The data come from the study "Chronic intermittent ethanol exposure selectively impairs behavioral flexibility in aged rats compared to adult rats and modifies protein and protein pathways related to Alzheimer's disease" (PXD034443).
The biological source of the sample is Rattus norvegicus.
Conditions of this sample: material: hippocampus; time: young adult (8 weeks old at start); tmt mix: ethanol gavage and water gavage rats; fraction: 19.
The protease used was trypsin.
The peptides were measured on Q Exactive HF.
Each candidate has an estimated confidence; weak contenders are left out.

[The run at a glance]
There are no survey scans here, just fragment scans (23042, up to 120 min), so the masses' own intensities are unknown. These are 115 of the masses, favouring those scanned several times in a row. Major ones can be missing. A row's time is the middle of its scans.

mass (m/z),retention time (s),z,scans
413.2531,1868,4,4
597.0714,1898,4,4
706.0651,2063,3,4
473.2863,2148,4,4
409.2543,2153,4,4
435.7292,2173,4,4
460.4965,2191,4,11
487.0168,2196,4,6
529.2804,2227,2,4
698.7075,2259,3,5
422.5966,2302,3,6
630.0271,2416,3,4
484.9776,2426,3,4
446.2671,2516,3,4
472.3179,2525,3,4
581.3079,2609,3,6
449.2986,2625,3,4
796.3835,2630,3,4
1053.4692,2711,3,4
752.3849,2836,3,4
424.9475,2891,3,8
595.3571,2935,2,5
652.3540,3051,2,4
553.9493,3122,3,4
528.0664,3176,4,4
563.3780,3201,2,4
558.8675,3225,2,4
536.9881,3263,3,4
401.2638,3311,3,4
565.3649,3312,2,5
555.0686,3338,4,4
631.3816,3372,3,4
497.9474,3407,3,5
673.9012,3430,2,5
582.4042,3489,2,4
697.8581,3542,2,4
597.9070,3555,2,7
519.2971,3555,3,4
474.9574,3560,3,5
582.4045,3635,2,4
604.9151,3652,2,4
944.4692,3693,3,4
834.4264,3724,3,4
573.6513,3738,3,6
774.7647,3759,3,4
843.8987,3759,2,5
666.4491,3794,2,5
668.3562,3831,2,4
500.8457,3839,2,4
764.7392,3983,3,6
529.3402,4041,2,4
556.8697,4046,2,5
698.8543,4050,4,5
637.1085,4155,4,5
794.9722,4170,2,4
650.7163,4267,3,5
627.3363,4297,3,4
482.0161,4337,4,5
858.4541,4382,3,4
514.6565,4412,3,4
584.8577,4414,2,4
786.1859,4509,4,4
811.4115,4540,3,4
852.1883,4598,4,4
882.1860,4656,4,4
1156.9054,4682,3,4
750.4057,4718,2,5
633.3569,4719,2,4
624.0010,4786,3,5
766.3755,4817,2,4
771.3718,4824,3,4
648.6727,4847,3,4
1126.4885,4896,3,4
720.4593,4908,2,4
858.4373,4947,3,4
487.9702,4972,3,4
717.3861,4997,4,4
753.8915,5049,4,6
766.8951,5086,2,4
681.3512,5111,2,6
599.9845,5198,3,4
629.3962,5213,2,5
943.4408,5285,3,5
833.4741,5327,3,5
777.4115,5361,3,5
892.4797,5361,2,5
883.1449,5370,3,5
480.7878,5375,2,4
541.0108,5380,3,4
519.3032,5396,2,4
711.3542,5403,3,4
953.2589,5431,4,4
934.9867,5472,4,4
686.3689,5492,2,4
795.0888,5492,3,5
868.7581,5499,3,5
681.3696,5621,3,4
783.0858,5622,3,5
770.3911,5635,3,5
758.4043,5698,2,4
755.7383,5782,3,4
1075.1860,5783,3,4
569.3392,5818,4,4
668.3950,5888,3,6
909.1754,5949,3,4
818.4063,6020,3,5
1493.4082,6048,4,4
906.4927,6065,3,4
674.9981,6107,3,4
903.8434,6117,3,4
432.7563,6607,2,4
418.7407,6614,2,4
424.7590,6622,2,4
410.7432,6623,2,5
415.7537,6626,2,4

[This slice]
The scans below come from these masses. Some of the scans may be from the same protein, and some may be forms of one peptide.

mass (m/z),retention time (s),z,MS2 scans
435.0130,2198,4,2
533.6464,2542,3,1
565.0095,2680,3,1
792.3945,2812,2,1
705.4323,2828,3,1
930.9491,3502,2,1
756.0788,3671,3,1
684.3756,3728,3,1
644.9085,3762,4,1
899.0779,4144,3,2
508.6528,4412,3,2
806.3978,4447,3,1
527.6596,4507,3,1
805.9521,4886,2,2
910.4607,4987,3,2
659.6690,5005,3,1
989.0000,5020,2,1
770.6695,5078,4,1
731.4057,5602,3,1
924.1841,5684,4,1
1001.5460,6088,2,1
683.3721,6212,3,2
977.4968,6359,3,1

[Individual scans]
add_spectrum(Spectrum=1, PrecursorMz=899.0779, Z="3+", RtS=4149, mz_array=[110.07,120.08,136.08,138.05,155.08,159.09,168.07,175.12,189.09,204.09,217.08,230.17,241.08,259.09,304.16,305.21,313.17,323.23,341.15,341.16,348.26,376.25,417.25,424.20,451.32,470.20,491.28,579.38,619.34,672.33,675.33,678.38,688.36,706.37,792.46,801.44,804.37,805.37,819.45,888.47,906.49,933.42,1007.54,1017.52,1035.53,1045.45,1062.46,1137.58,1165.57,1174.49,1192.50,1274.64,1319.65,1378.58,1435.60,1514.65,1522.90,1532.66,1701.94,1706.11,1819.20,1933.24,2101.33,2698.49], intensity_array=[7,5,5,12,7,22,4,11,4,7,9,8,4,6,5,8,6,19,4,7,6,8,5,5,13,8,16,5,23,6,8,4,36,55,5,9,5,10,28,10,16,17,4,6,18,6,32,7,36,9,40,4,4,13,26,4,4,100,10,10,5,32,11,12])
Assignments:
  155.08 int. PG
  159.09 Imm-W
  175.12 y1
  189.09 int. SE-CO
  217.08 int. SE
  241.08 int. EE-H2O
  259.09 int. EE
  304.16 y2
  305.21 whole tag
  341.16 int. PGW
  348.26 a1
  376.25 b1
  417.25 y3
  470.20 int. EPGW
  491.28 b2
  619.34 b3
  675.33 y5
  678.38 a4
  688.36 b4-H2O
  706.37 b4
  801.44 b5-H2O
  804.37 y6
  819.45 b5
  888.47 b6-H2O
  906.49 b6
  933.42 y7
  1007.54 a7
  1017.52 b7-H2O
  1035.53 b7
  1062.46 y8
Ranking:
* [TMTpro]-ADQSISEEPGWEEEEEELER, confident, 99%

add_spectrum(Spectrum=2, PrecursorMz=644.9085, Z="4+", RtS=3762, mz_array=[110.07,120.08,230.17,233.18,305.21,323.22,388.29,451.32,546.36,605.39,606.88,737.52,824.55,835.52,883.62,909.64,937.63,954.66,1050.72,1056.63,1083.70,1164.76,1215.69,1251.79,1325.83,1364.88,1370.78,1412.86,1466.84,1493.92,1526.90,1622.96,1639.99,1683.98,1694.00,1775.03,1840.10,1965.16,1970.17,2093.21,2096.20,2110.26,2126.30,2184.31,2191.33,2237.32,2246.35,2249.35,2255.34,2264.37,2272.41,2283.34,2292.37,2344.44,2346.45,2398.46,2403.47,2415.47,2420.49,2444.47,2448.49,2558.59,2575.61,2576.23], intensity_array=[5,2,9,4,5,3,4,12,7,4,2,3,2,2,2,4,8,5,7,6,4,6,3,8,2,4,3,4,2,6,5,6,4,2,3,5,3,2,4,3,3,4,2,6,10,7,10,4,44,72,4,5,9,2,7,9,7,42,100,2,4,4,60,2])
Assignments:
  305.21 whole tag
  451.32 y1
  606.88 y5++
  737.52 b1
  824.55 b2
  883.62 y2
  909.64 a3
  937.63 b3
  954.66 y3
  1050.72 b4
  1083.70 y4
  1164.76 b5
  1251.79 b6
  1325.83 y6
  1364.88 b7
  1412.86 y7
  1493.92 b8
  1526.90 y8
  1622.96 b9
  1639.99 y9
  1694.00 b10
  1840.10 y11
  2126.30 b11
Ranking:
* [TMTpro]-K[TMTpro]SLLNSLEEAK[TMTpro]K[TMTpro], confident, 99%

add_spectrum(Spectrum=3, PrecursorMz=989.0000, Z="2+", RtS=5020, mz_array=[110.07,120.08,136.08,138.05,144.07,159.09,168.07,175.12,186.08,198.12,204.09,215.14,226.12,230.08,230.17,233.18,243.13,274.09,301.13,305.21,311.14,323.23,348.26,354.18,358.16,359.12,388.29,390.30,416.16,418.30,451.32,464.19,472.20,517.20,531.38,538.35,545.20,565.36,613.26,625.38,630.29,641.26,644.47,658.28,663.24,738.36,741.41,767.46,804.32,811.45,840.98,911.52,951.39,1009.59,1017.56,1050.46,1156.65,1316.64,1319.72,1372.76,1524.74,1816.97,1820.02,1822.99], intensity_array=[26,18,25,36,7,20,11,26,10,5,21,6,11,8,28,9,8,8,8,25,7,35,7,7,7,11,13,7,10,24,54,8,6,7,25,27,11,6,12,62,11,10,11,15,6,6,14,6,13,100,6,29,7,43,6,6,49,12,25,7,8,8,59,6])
Assignments:
  120.08 Imm-F
  136.08 Imm-Y
  159.09 Imm-W
  215.14 a2
  230.08 int. DN
  243.13 b2
  301.13 int. NW
  305.21 whole tag
  311.14 int. YF
  358.16 b3
  359.12 int. EDN
  416.16 int. DNW
  451.32 y1
  464.19 int. NWY
  472.20 b4
  538.35 y2
  545.20 int. EDNW
  625.38 y3
  630.29 a5
  641.26 b5-NH3
  658.28 b5
  804.32 b6-NH3
  811.45 y5
  951.39 b7-NH3
  1009.59 y7
  1050.46 b8-NH3
  1156.65 y8
  1319.72 y9
Ranking:
* IEDNWYFVVADSSK[TMTpro], confident, 99%

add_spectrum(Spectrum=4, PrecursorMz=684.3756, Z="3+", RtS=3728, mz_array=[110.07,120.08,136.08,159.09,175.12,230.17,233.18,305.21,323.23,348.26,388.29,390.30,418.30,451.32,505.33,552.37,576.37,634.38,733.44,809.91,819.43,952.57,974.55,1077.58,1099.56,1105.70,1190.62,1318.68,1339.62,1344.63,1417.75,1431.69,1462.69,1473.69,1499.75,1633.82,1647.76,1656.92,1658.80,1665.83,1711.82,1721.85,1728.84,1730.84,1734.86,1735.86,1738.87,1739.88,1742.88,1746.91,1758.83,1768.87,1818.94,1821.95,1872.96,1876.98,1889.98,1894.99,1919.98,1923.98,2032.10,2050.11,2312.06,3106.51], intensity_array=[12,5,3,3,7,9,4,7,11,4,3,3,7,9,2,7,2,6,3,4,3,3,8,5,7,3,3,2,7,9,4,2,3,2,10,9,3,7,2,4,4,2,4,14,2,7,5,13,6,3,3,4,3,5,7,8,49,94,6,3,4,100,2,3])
Assignments:
  305.21 whole tag
  390.30 a1
  418.30 b1
  451.32 y1
  505.33 b2
  552.37 y2
  634.38 b3
  733.44 b4
  952.57 y6
  1099.56 b7
  1190.62 y8
  1318.68 y9
  1417.75 y10
  1499.75 b11
  1633.82 y12
Ranking:
* [TMTpro]-ISEVQTDVSVDTK[TMTpro] with a sodium ion in place of a proton (+21.982 Da) (unlocalised), possible, 40%

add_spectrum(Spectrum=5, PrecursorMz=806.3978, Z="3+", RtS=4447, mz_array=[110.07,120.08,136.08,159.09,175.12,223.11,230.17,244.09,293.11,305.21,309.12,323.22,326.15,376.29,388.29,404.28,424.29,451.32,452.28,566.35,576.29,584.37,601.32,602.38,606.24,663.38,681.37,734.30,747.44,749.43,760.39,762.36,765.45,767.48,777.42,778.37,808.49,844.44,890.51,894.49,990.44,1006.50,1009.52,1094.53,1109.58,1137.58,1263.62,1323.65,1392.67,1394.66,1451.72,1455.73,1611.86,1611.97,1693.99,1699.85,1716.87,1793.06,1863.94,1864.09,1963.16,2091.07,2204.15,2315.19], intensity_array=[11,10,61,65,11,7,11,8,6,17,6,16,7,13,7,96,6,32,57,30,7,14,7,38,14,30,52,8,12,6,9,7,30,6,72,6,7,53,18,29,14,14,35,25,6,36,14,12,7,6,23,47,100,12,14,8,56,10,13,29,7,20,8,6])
Assignments:
  136.08 Imm-Y
  159.09 Imm-W
  244.09 int. DQ
  293.11 int. YE
  305.21 whole tag
  376.29 a1
  404.28 b1
  451.32 y1
  566.35 y2
  584.37 b3-H2O
  602.38 b3
  606.24 int. PTYED
  681.37 y3
  734.30 int. PTYEDQ
  747.44 b4-H2O
  762.36 y9++
  765.45 b4
  844.44 y4
  894.49 b5
  1009.52 b6
  1094.53 y6
  1109.58 a7
  1137.58 b7
  1323.65 b8
  1392.67 b9-H2O
Ranking:
* [TMTpro]-VPTYEDQWSYYDDK[TMTpro], confident, 99%

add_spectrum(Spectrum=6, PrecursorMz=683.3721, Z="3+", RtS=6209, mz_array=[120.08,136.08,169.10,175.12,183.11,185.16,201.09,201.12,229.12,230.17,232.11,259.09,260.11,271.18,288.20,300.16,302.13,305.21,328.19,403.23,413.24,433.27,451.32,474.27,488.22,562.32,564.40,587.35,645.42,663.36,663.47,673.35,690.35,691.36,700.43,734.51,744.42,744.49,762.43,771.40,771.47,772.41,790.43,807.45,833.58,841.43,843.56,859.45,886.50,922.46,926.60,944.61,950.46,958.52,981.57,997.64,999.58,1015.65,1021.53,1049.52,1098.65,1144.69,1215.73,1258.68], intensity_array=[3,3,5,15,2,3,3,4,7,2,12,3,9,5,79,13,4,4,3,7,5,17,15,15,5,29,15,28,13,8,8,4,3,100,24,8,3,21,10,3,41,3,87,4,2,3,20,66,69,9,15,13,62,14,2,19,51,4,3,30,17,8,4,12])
Assignments:
  175.12 y1
  201.12 int. EV-CO
  229.12 int. EV
  232.11 int. VC[Carbamidomethyl]-CO
  259.09 int. EE
  260.11 int. VC[Carbamidomethyl]
  271.18 y2-NH3
  288.20 y2
  300.16 int. IDA
  305.21 whole tag
  328.19 int. VID
  403.23 y3
  413.24 int. IDAL
  433.27 b1
  474.27 y4
  488.22 int. EVC[Carbamidomethyl]V
  562.32 b2
  587.35 y5
  663.36 a3
  673.35 b3-H2O
  691.36 b3
  700.43 y6
  762.43 a4
  771.47 y7
  772.41 b4-H2O
  790.43 b4
  886.50 y8
  922.46 a5
  950.46 b5
  981.57 y9-H2O
  999.58 y9
  1021.53 a6
  1049.52 b6
  1098.65 y10
  1258.68 y11
Ranking:
* [TMTpro]-QEEVC[Carbamidomethyl]VIDALLADIR, confident, 99%
Likely interfering peptide: [TMTpro]-IVQVVTAEAVAVLK[TMTpro] (3+), giving y1 451.32, y2 564.40, b3 645.42, y3 663.47, y4 734.51, b4 744.49, y5 833.58, b5 843.56, b6 944.61, b7 1015.65, b8 1144.69, b9 1215.73

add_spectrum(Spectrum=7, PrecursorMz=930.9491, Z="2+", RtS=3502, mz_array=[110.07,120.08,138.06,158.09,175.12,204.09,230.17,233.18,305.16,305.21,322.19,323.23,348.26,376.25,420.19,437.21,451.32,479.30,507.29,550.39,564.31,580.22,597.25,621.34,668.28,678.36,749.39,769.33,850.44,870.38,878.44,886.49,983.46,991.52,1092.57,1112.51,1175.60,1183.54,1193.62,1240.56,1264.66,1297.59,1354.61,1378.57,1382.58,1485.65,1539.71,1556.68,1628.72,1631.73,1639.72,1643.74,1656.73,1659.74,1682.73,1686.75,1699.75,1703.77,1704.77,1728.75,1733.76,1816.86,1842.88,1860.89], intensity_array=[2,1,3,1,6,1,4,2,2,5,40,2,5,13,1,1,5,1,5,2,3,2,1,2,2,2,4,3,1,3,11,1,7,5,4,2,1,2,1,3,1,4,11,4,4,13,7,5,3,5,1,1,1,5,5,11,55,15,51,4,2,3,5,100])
Assignments: no ion series assigned
Ranking: none found

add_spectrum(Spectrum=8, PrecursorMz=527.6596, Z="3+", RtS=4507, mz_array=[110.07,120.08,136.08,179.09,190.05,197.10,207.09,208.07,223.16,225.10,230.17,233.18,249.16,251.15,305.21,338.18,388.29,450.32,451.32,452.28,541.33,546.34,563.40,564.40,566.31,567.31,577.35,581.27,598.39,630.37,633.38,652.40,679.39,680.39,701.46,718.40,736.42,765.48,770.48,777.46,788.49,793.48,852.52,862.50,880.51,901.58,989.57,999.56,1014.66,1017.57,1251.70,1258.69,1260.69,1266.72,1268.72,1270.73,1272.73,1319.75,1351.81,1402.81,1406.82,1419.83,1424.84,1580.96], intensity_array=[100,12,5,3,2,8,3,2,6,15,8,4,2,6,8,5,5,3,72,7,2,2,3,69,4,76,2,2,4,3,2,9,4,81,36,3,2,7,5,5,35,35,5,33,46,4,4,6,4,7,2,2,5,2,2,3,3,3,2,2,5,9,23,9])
Assignments:
  110.07 Imm-H
  120.08 Imm-F
  197.10 int. SH-CO
  207.09 int. SH-H2O
  223.16 int. HL-CO
  225.10 int. SH
  251.15 int. HL
  305.21 whole tag
  338.18 int. ISH
  451.32 y1
  452.28 b1
  564.40 y2
  567.31 b2
  652.40 a3
  680.39 b3
  701.46 y3
  765.48 a4
  770.48 y4-H2O
  788.49 y4
  793.48 b4
  852.52 a5
  862.50 b5-H2O
  880.51 b5
  901.58 y5
  989.57 a6
  999.56 b6-H2O
  1014.66 y6
  1017.57 b6
  1580.96 precursor
Ranking:
* [TMTpro]-FDLISHLK[TMTpro], confident, 99%

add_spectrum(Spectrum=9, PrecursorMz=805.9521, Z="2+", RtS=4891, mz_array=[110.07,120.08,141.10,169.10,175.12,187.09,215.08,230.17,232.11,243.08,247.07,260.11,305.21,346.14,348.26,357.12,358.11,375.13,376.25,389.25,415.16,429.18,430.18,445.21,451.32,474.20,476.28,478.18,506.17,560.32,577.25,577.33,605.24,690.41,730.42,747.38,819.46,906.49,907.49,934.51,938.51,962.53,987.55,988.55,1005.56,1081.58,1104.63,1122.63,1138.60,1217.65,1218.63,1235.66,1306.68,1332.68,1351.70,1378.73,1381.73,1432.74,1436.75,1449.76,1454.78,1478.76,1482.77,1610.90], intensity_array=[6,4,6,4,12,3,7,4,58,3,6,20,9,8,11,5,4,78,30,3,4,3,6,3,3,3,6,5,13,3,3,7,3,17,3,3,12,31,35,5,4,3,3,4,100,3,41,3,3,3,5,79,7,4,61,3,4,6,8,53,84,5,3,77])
Assignments:
  120.08 Imm-F
  175.12 y1
  305.21 whole tag
  348.26 a1
  376.25 b1
  560.32 y6
  730.42 y8
  934.51 y10
  938.51 b7
  1081.58 y11
  1104.63 b9-H2O
  1122.63 b9
  1138.60 y12
  1217.65 y13-H2O
  1218.63 y13-NH3
  1235.66 y13
  1610.90 precursor
Ranking:
* [TMTpro]-APGFGFGIAISGGR, confident, 99%

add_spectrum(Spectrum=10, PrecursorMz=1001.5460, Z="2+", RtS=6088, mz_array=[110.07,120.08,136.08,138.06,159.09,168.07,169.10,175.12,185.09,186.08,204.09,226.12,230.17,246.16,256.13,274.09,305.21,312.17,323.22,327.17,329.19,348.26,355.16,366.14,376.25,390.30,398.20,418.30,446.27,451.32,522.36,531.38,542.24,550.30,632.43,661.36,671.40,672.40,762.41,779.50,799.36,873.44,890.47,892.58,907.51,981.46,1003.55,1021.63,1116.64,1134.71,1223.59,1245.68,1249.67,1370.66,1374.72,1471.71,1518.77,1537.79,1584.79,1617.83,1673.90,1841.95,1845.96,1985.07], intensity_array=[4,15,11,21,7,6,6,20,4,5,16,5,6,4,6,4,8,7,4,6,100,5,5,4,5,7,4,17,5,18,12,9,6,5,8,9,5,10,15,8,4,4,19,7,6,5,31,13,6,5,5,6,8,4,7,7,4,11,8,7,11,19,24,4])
Assignments:
  120.08 Imm-F
  136.08 Imm-Y
  175.12 y1
  305.21 whole tag
  312.17 y3-NH3
  329.19 y3
  390.30 a1
  418.30 b1
  531.38 b2
  632.43 b3
  779.50 b4
  892.58 b5
  981.46 y9
  1021.63 b6
  1134.71 b7
  1223.59 y11
  1370.66 y12
  1471.71 y13
  1584.79 y14
  1673.90 b12
Ranking:
* [TMTpro]-LLTFLEISSSYDPGR, confident, 99%

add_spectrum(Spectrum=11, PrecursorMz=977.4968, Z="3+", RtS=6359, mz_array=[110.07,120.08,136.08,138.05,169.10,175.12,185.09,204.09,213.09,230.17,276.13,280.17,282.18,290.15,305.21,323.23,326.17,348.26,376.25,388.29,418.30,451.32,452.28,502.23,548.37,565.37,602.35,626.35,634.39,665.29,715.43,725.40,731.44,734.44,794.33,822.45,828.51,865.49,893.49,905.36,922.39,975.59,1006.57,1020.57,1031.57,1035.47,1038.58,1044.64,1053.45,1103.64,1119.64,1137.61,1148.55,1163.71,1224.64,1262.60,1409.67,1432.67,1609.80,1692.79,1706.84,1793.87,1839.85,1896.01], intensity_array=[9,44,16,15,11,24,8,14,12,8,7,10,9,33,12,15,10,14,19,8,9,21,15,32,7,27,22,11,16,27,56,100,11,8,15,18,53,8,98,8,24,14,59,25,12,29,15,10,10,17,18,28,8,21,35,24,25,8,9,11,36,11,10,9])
Assignments:
  120.08 Imm-F
  136.08 Imm-Y
  169.10 int. PA
  175.12 y1
  185.09 int. SP
  213.09 int. PD
  282.18 int. PAI
  290.15 y2
  305.21 whole tag
  452.28 b1
  502.23 y4
  565.37 b2
  665.29 y5
  725.40 b3
  794.33 y6
  822.45 b4
  865.49 a5
  893.49 b5
  905.36 y7-NH3
  922.39 y7
  1006.57 b6
  1035.47 y8
  1137.61 b7
  1148.55 y9
  1224.64 b8
  1262.60 y10
  1409.67 y11
  1609.80 y13
  1706.84 y14
  1793.87 y15
  1896.01 b14
Ranking:
* [TMTpro]-FLC[Carbamidomethyl]PAIMSPSLFNLLQEYPDDR, confident, 99%

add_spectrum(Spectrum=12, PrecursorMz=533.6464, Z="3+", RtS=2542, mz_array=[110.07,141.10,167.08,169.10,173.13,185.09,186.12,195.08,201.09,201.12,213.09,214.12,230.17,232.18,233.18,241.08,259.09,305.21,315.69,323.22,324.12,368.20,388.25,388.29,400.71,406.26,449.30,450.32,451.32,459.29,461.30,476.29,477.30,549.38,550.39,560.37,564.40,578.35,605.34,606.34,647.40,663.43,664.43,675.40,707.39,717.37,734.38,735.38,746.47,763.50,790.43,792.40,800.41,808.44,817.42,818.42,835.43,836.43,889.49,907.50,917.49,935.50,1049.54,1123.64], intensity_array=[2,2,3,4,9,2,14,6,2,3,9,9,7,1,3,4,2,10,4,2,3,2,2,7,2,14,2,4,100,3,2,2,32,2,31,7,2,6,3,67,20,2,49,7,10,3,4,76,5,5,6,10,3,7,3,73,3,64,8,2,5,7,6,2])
Assignments:
  173.13 int. TV-CO
  186.12 int. VN-CO
  201.09 int. AE
  201.12 int. TV
  214.12 int. VN
  241.08 int. EE-H2O
  259.09 int. EE
  305.21 whole tag
  406.26 b1
  449.30 a2
  451.32 y1
  459.29 b2-H2O
  477.30 b2
  550.39 y2
  578.35 a3
  606.34 b3
  647.40 y3-NH3
  664.43 y3
  707.39 a4
  717.37 b4-H2O
  735.38 b4
  746.47 y4-NH3
  763.50 y4
  808.44 a5
  818.42 b5-H2O
  836.43 b5
  907.50 a6
  917.49 b6-H2O
  935.50 b6
  1049.54 b7
Ranking:
* [TMTpro]-TAEETVNVK[TMTpro], confident, 99%

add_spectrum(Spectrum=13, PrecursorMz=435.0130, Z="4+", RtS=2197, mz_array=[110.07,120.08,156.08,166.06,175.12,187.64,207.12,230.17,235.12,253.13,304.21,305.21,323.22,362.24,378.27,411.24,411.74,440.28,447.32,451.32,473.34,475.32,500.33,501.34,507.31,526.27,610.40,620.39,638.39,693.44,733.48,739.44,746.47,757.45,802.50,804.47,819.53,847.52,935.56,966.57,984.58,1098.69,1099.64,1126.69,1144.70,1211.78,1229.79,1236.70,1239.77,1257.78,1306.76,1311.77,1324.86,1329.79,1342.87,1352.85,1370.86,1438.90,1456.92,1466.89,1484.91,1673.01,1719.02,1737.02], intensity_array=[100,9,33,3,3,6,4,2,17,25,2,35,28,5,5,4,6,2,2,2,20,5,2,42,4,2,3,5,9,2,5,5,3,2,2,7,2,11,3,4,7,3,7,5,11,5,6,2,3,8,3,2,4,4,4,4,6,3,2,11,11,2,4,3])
Assignments: no ion series assigned
Ranking: no reliable match

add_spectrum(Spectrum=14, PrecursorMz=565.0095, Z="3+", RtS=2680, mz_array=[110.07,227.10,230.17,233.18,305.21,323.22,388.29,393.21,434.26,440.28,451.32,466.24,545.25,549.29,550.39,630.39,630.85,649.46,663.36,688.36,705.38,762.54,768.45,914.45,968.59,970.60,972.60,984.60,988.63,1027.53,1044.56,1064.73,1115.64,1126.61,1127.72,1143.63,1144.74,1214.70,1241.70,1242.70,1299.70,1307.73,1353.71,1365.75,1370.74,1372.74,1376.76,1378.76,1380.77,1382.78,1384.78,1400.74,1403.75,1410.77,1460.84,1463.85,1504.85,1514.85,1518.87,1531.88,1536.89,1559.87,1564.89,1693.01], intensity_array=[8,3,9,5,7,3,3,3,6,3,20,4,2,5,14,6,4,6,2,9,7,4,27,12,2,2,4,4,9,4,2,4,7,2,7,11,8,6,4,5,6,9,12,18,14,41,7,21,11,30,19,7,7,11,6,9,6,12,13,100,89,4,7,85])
Assignments:
  305.21 whole tag
  393.21 b4-NH3++
  434.26 b1
  451.32 y1
  466.24 b5++
  549.29 b2
  550.39 y2
  630.39 y8++
  649.46 y3
  688.36 b3-NH3
  705.38 b3
  762.54 y4
  914.45 b5-NH3
  988.63 y6
  1027.53 b6-NH3
  1044.56 b6
  1115.64 a7
  1126.61 b7-NH3
  1143.63 b7
  1144.74 y7
  1214.70 a8
  1242.70 b8
  1693.01 precursor
Ranking:
* [TMTpro]-EDRPELVVK[TMTpro], confident, 99%

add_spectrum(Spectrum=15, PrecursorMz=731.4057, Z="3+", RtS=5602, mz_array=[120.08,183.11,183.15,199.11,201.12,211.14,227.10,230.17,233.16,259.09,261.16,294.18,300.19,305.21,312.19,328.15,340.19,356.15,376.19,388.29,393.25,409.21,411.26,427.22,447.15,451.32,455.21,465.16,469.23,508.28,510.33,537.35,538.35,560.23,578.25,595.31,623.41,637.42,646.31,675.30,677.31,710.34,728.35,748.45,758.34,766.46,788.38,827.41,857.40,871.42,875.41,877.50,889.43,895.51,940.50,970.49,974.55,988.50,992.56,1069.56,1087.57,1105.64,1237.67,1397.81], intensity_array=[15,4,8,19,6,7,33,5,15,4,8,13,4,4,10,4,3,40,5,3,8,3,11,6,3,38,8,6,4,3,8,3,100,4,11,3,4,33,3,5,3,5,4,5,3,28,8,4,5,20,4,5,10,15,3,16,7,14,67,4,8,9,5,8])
Assignments:
  120.08 Imm-F
  183.11 int. TV-H2O
  183.15 int. PI-CO
  199.11 int. PE-CO
  201.12 int. TV
  211.14 int. PI
  227.10 int. PE
  233.16 a2
  259.09 int. EE
  261.16 b2
  294.18 int. PIT-H2O
  300.19 int. TVV
  305.21 whole tag
  312.19 int. PIT
  340.19 int. LPE
  356.15 int. PEE
  376.19 b3
  411.26 int. PITV
  427.22 int. DPIT
  451.32 y1
  455.21 int. PEEV
  465.16 int. FDSD
  469.23 int. LPEE
  510.33 int. PITVV
  538.35 y2
  560.23 b5-H2O
  578.25 b5
  623.41 int. PITVVL
  637.42 y3
  675.30 b6
  748.45 y4-H2O
  766.46 y4
  788.38 b7
  871.42 b8-H2O
  877.50 y5-H2O
  889.43 b8
  895.51 y5
  970.49 b9-H2O
  974.55 y6-H2O
  988.50 b9
  992.56 y6
  1069.56 b10-H2O
  1087.57 b10
  1105.64 y7
Ranking:
* LFDSDPITVVLPEEVSK[TMTpro], confident, 99%

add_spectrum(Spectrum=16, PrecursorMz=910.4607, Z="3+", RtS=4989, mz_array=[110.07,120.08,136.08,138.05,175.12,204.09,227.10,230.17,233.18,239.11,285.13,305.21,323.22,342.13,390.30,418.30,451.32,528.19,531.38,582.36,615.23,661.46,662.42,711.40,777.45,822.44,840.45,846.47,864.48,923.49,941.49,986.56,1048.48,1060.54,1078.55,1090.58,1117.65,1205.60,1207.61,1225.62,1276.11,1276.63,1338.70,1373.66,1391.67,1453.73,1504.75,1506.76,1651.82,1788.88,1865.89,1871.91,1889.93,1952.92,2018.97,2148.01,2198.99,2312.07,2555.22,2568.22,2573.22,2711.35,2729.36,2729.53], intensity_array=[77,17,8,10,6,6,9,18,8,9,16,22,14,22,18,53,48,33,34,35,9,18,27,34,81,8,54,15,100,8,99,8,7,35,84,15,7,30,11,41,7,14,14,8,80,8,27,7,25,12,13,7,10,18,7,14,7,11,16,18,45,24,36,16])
Assignments:
  110.07 Imm-H
  120.08 Imm-F
  227.10 int. PE
  239.11 int. HT
  285.13 int. FH
  305.21 whole tag
  342.13 int. PED
  390.30 a1
  418.30 b1
  451.32 y1
  528.19 int. PEDAD
  531.38 b2
  582.36 y2
  662.42 b3
  711.40 y3
  777.45 b4
  822.44 y4-H2O
  840.45 y4
  846.47 b5-H2O
  864.48 b5
  923.49 y5-H2O
  941.49 y5
  1060.54 y6-H2O
  1078.55 y6
  1090.58 b7
  1205.60 b8
  1207.61 y7-H2O
  1225.62 y7
  1338.70 y8
  1373.66 b10-H2O
  1391.67 b10
  1453.73 y9
  1504.75 b11
  1506.76 y10-H2O
  1651.82 b12
  1788.88 b13
  1865.89 y13
  1871.91 b14-H2O
  1889.93 b14
  1952.92 y14
  2018.97 b15
  2148.01 b16
  2198.99 y16
  2312.07 y17
  2729.36 precursor
Ranking:
* [TMTpro]-ILMDSPEDADIFHTEEMK[TMTpro], confident, 99%

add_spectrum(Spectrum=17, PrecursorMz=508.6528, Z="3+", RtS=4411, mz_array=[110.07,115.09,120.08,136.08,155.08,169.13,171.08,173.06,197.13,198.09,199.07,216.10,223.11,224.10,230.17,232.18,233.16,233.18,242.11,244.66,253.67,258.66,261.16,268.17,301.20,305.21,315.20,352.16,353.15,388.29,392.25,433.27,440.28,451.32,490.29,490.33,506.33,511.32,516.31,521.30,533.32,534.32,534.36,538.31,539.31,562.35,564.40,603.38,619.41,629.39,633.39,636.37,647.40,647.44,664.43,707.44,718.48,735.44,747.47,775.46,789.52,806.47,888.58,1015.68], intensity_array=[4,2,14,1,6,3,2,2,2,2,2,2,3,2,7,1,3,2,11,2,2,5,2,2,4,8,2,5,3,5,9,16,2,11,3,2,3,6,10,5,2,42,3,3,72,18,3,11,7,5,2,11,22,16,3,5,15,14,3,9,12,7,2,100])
Assignments:
  120.08 Imm-F
  268.17 int. PVA
  305.21 whole tag
  392.25 b1
  451.32 y1
  511.32 a2
  521.30 b2-H2O
  534.36 y2
  539.31 b2
  636.37 b3
  647.44 y3
  707.44 a4
  718.48 y4
  735.44 b4
  789.52 y5
  806.47 b5
  888.58 y6
Ranking:
* [TMTpro]-SFPVAALT[Dehydrated]K[TMTpro], probable, 90%

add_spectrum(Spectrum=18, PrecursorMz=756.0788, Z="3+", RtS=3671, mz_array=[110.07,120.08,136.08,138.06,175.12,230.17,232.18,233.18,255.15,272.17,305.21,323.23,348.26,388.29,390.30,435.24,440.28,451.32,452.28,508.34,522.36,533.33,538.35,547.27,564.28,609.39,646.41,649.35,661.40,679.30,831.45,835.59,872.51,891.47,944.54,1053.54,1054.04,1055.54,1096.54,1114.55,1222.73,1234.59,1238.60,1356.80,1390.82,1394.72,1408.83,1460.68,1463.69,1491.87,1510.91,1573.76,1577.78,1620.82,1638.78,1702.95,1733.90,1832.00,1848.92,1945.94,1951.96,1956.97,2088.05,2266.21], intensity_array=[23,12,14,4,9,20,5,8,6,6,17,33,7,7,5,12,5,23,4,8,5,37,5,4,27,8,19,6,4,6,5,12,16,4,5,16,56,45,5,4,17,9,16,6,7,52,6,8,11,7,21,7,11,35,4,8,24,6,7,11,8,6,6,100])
Assignments:
  136.08 Imm-Y
  175.12 y1
  255.15 y2-NH3
  272.17 y2
  305.21 whole tag
  390.30 a1
  435.24 y3
  533.33 b2
  564.28 y4
  646.41 b3
  679.30 y5
  831.45 int. PGK[TMTpro]ED
  872.51 b5
  1394.72 y9
  1620.82 y11
  1702.95 b10
  1733.90 y12
  1832.00 b11
  1848.92 y13
  2266.21 precursor
Ranking:
* [TMTpro]-LDLPEPGK[TMTpro]EDEYPR, confident, 99%

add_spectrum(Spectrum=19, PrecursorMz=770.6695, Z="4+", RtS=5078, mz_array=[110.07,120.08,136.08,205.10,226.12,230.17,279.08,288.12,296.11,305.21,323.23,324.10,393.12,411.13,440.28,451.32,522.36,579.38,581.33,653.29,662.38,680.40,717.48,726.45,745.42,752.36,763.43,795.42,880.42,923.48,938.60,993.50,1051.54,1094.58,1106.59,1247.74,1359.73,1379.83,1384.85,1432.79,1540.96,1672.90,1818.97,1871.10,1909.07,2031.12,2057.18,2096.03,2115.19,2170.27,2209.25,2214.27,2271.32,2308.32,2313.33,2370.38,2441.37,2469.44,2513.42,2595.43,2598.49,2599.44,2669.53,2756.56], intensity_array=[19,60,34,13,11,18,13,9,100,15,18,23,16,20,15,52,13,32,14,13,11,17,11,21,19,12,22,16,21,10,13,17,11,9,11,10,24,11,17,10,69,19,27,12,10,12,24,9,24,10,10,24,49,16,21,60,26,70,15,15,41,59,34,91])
Assignments:
  120.08 Imm-F
  136.08 Imm-Y
  305.21 whole tag
  451.32 y1
  522.36 y2
  579.38 y3
  726.45 y4
  938.60 y6
  1247.74 y9
Ranking:
* [TMTpro]-C[Carbamidomethyl]YSAEVVTLWYRPPDVLFGAK[TMTpro], probable, 90%

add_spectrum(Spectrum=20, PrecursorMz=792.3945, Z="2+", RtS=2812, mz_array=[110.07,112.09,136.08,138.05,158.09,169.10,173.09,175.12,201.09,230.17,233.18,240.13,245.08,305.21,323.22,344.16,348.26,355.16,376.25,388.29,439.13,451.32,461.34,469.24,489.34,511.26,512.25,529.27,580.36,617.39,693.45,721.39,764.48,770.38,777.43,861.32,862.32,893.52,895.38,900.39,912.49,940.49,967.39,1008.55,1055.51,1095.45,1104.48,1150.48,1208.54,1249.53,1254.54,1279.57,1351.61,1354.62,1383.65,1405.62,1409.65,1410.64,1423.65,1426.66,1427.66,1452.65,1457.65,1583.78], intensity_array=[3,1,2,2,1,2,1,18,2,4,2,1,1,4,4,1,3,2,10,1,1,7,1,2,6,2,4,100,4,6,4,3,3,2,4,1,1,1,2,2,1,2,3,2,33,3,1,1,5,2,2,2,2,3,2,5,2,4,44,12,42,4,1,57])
Assignments:
  112.09 Imm-R-NH3
  136.08 Imm-Y
  158.09 y1-NH3
  169.10 int. PA
  175.12 y1
  240.13 int. PAA
  305.21 whole tag
  344.16 y3-NH3
  348.26 a1
  355.16 int. DPAA
  376.25 b1
  439.13 int. C[Carbamidomethyl]YD
  461.34 a2
  489.34 b2
  511.26 y5-H2O
  512.25 y5-NH3
  529.27 y5
  617.39 b3
  777.43 b4
  912.49 a5
  940.49 b5
  967.39 y8
  1055.51 b6
  1095.45 y9
  1208.54 y10
  1583.78 precursor
Ranking:
* [TMTpro]-ALQC[Carbamidomethyl]YDPAADR, confident, 99%

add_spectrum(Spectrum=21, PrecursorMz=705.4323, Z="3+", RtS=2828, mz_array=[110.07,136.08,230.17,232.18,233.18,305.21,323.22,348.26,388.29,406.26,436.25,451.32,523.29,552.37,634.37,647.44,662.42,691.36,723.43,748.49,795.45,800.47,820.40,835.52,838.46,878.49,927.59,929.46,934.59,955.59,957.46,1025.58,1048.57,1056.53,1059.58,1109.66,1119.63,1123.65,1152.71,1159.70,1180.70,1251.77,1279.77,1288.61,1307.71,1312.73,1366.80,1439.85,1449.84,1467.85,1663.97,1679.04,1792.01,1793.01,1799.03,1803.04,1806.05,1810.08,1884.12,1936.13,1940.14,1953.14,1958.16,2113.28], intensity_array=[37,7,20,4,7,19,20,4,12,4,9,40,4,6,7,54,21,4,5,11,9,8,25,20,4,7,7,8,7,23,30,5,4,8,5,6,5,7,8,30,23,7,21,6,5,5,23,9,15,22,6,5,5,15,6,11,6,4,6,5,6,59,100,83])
Assignments:
  305.21 whole tag
  436.25 b1
  451.32 y1
  523.29 b2
  647.44 y3
  748.49 y4
  835.52 y5
  927.59 a3
  934.59 y6
  955.59 b3
  1109.66 b5
  1152.71 a6
  1159.70 y9
  1180.70 b6
  1251.77 a7
  1279.77 b7
  1366.80 b8
  1439.85 a9
  1449.84 b9-H2O
  1467.85 b9
  1663.97 b11
  1679.04 y11
Ranking:
* [TMTpro]-MSK[TMTpro]PGAVSTPVK[TMTpro], confident, 99%

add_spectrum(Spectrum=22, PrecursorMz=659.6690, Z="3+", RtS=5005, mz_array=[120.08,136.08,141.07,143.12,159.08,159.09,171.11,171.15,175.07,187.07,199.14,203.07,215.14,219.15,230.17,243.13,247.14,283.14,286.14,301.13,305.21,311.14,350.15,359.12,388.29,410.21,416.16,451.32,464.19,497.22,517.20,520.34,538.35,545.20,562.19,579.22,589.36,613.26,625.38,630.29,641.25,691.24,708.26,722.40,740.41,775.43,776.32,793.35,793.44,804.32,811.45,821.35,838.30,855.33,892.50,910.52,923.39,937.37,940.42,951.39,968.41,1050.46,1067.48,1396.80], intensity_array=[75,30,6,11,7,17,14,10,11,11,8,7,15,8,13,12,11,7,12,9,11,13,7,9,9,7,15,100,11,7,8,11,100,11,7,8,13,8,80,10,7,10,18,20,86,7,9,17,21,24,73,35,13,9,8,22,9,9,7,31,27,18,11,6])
Same neutral mass as scan 3, in a different charge state and at about the same time. Recurring here: scan 3's b2, y1, y2, y3 and y5.
Assignments:
  120.08 Imm-F
  136.08 Imm-Y
  143.12 int. VA-CO
  159.08 int. AD-CO
  159.09 Imm-W
  171.11 int. VA
  171.15 int. VV-CO
  175.07 int. SS
  187.07 int. AD
  199.14 int. VV
  203.07 int. DS
  215.14 a2
  219.15 int. FV-CO
  243.13 b2
  247.14 int. FV
  283.14 int. YF-CO
  286.14 int. VAD
  301.13 int. NW
  305.21 whole tag
  311.14 int. YF
  350.15 int. WY
  359.12 int. EDN
  410.21 int. YFV
  416.16 int. DNW
  451.32 y1
  464.19 int. NWY
  497.22 int. WYF
  520.34 y2-H2O
  538.35 y2
  545.20 int. EDNW
  579.22 int. DNWY
  625.38 y3
  641.25 b5-NH3
  722.40 y4-H2O
  740.41 y4
  793.35 a6
  793.44 y5-H2O
  804.32 b6-NH3
  811.45 y5
  821.35 b6
  892.50 y6-H2O
  910.52 y6
  940.42 a7
  951.39 b7-NH3
  968.41 b7
  1050.46 b8-NH3
  1067.48 b8
Ranking:
* IEDNWYFVVADSSK[TMTpro], confident, 99%

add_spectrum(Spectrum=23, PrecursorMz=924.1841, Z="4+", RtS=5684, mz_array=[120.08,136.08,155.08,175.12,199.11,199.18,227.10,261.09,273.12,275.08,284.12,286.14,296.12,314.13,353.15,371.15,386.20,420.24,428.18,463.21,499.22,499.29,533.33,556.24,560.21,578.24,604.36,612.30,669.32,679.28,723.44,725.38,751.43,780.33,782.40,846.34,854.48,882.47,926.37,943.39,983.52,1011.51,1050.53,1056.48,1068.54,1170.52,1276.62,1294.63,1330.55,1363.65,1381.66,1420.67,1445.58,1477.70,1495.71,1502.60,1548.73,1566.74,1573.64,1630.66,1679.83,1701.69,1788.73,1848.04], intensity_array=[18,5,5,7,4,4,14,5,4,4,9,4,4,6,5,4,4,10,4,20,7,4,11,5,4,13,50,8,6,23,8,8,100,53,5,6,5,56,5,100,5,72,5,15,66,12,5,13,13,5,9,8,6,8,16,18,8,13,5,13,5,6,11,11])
Assignments:
  120.08 Imm-F
  136.08 Imm-Y
  155.08 int. GP
  175.12 y1
  199.11 int. PE-CO
  227.10 int. PE
  261.09 int. ME
  273.12 int. SGGA
  275.08 int. C[Carbamidomethyl]N
  284.12 int. EGP
  296.12 int. PES-H2O
  314.13 int. PES
  420.24 b1
  428.18 int. PESGG
  463.21 y3
  499.22 int. PESGGA
  533.33 b2
  578.24 y4
  604.36 b3
  679.28 y5
  723.44 a4
  751.43 b4
  780.33 y6
  854.48 a5
  882.47 b5
  926.37 y7-NH3
  943.39 y7
  983.52 a6
  1011.51 b6
  1050.53 b7-H2O
  1056.48 y8
  1068.54 b7
  1170.52 y9
  1276.62 b9-H2O
  1294.63 b9
  1330.55 y10
  1363.65 b10-H2O
  1381.66 b10
  1420.67 b11-H2O
  1445.58 y11
  1477.70 b12-H2O
  1495.71 b12
  1502.60 y12
  1548.73 b13-H2O
  1566.74 b13
  1573.64 y13
  1630.66 y14
  1679.83 b14
  1701.69 y15
  1788.73 y16
Ranking:
* [TMTpro]-DLAFMEGPESGGAILISAGAGDC[Carbamidomethyl]NIYTTDC[Carbamidomethyl]QR, confident, 99%

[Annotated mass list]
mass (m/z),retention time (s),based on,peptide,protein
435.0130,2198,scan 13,unknown,-
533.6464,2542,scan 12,[TMTpro]-TAEETVNVK[TMTpro],Wdr47
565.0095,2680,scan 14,[TMTpro]-EDRPELVVK[TMTpro],Scai
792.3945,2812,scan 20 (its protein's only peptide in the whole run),[TMTpro]-ALQC[Carbamidomethyl]YDPAADR,Klhl26 (rests on one peptide)
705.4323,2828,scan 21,[TMTpro]-MSK[TMTpro]PGAVSTPVK[TMTpro],Tjp1
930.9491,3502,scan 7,unknown,-
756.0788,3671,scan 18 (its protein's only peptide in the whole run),[TMTpro]-LDLPEPGK[TMTpro]EDEYPR,Usp6nl (rests on one peptide)
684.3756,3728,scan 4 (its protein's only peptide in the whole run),[TMTpro]-ISEVQTDVSVDTK[TMTpro] with a sodium ion in place of a proton (+21.982 Da); the site is not settled (only a guess),"Twf1, if the peptide is right (rests on one peptide)"
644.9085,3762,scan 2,[TMTpro]-K[TMTpro]SLLNSLEEAK[TMTpro]K[TMTpro],Clu
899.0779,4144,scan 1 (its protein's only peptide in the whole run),[TMTpro]-ADQSISEEPGWEEEEEELER,Bsdc1 (rests on one peptide)
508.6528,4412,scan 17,[TMTpro]-SFPVAALT[Dehydrated]K[TMTpro],Sbf1
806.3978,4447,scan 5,[TMTpro]-VPTYEDQWSYYDDK[TMTpro],Tjp1
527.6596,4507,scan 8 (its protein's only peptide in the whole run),[TMTpro]-FDLISHLK[TMTpro],Zfp483 (rests on one peptide)
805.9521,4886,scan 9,[TMTpro]-APGFGFGIAISGGR,Tjp1
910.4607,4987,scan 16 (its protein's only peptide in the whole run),[TMTpro]-ILMDSPEDADIFHTEEMK[TMTpro],Prkab1 (rests on one peptide)
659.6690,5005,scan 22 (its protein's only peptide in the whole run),IEDNWYFVVADSSK[TMTpro],Lgi1 (rests on one peptide)
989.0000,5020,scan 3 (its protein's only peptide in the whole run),IEDNWYFVVADSSK[TMTpro],Lgi1 (rests on one peptide)
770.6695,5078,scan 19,[TMTpro]-C[Carbamidomethyl]YSAEVVTLWYRPPDVLFGAK[TMTpro],Cdk5
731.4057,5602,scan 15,LFDSDPITVVLPEEVSK[TMTpro],Clu
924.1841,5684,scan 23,[TMTpro]-DLAFMEGPESGGAILISAGAGDC[Carbamidomethyl]NIYTTDC[Carbamidomethyl]QR,Wdr47
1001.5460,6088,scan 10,[TMTpro]-LLTFLEISSSYDPGR,Vps39
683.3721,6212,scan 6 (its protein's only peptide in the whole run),[TMTpro]-QEEVC[Carbamidomethyl]VIDALLADIR,Inf2 (rests on one peptide)
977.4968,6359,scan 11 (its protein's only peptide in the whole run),[TMTpro]-FLC[Carbamidomethyl]PAIMSPSLFNLLQEYPDDR,Dab2ip (rests on one peptide)

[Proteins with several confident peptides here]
- Scans 2 and 15: 2 peptides of Clusterin (Clu, P05371). These scans cover residues 67-78 and 407-423 of its 447 residues.
- Scans 5, 9 and 21: 3 peptides of Tight junction protein ZO-1 (Tjp1, A0A0G2K2P5). These scans cover residues 29-42, 346-357 and 1084-1097 of its 1765 residues.
- Scans 12 and 23: 2 peptides of WD repeat domain 47 (Wdr47, G3V9M3). These scans cover residues 2-10 and 722-753 of its 928 residues.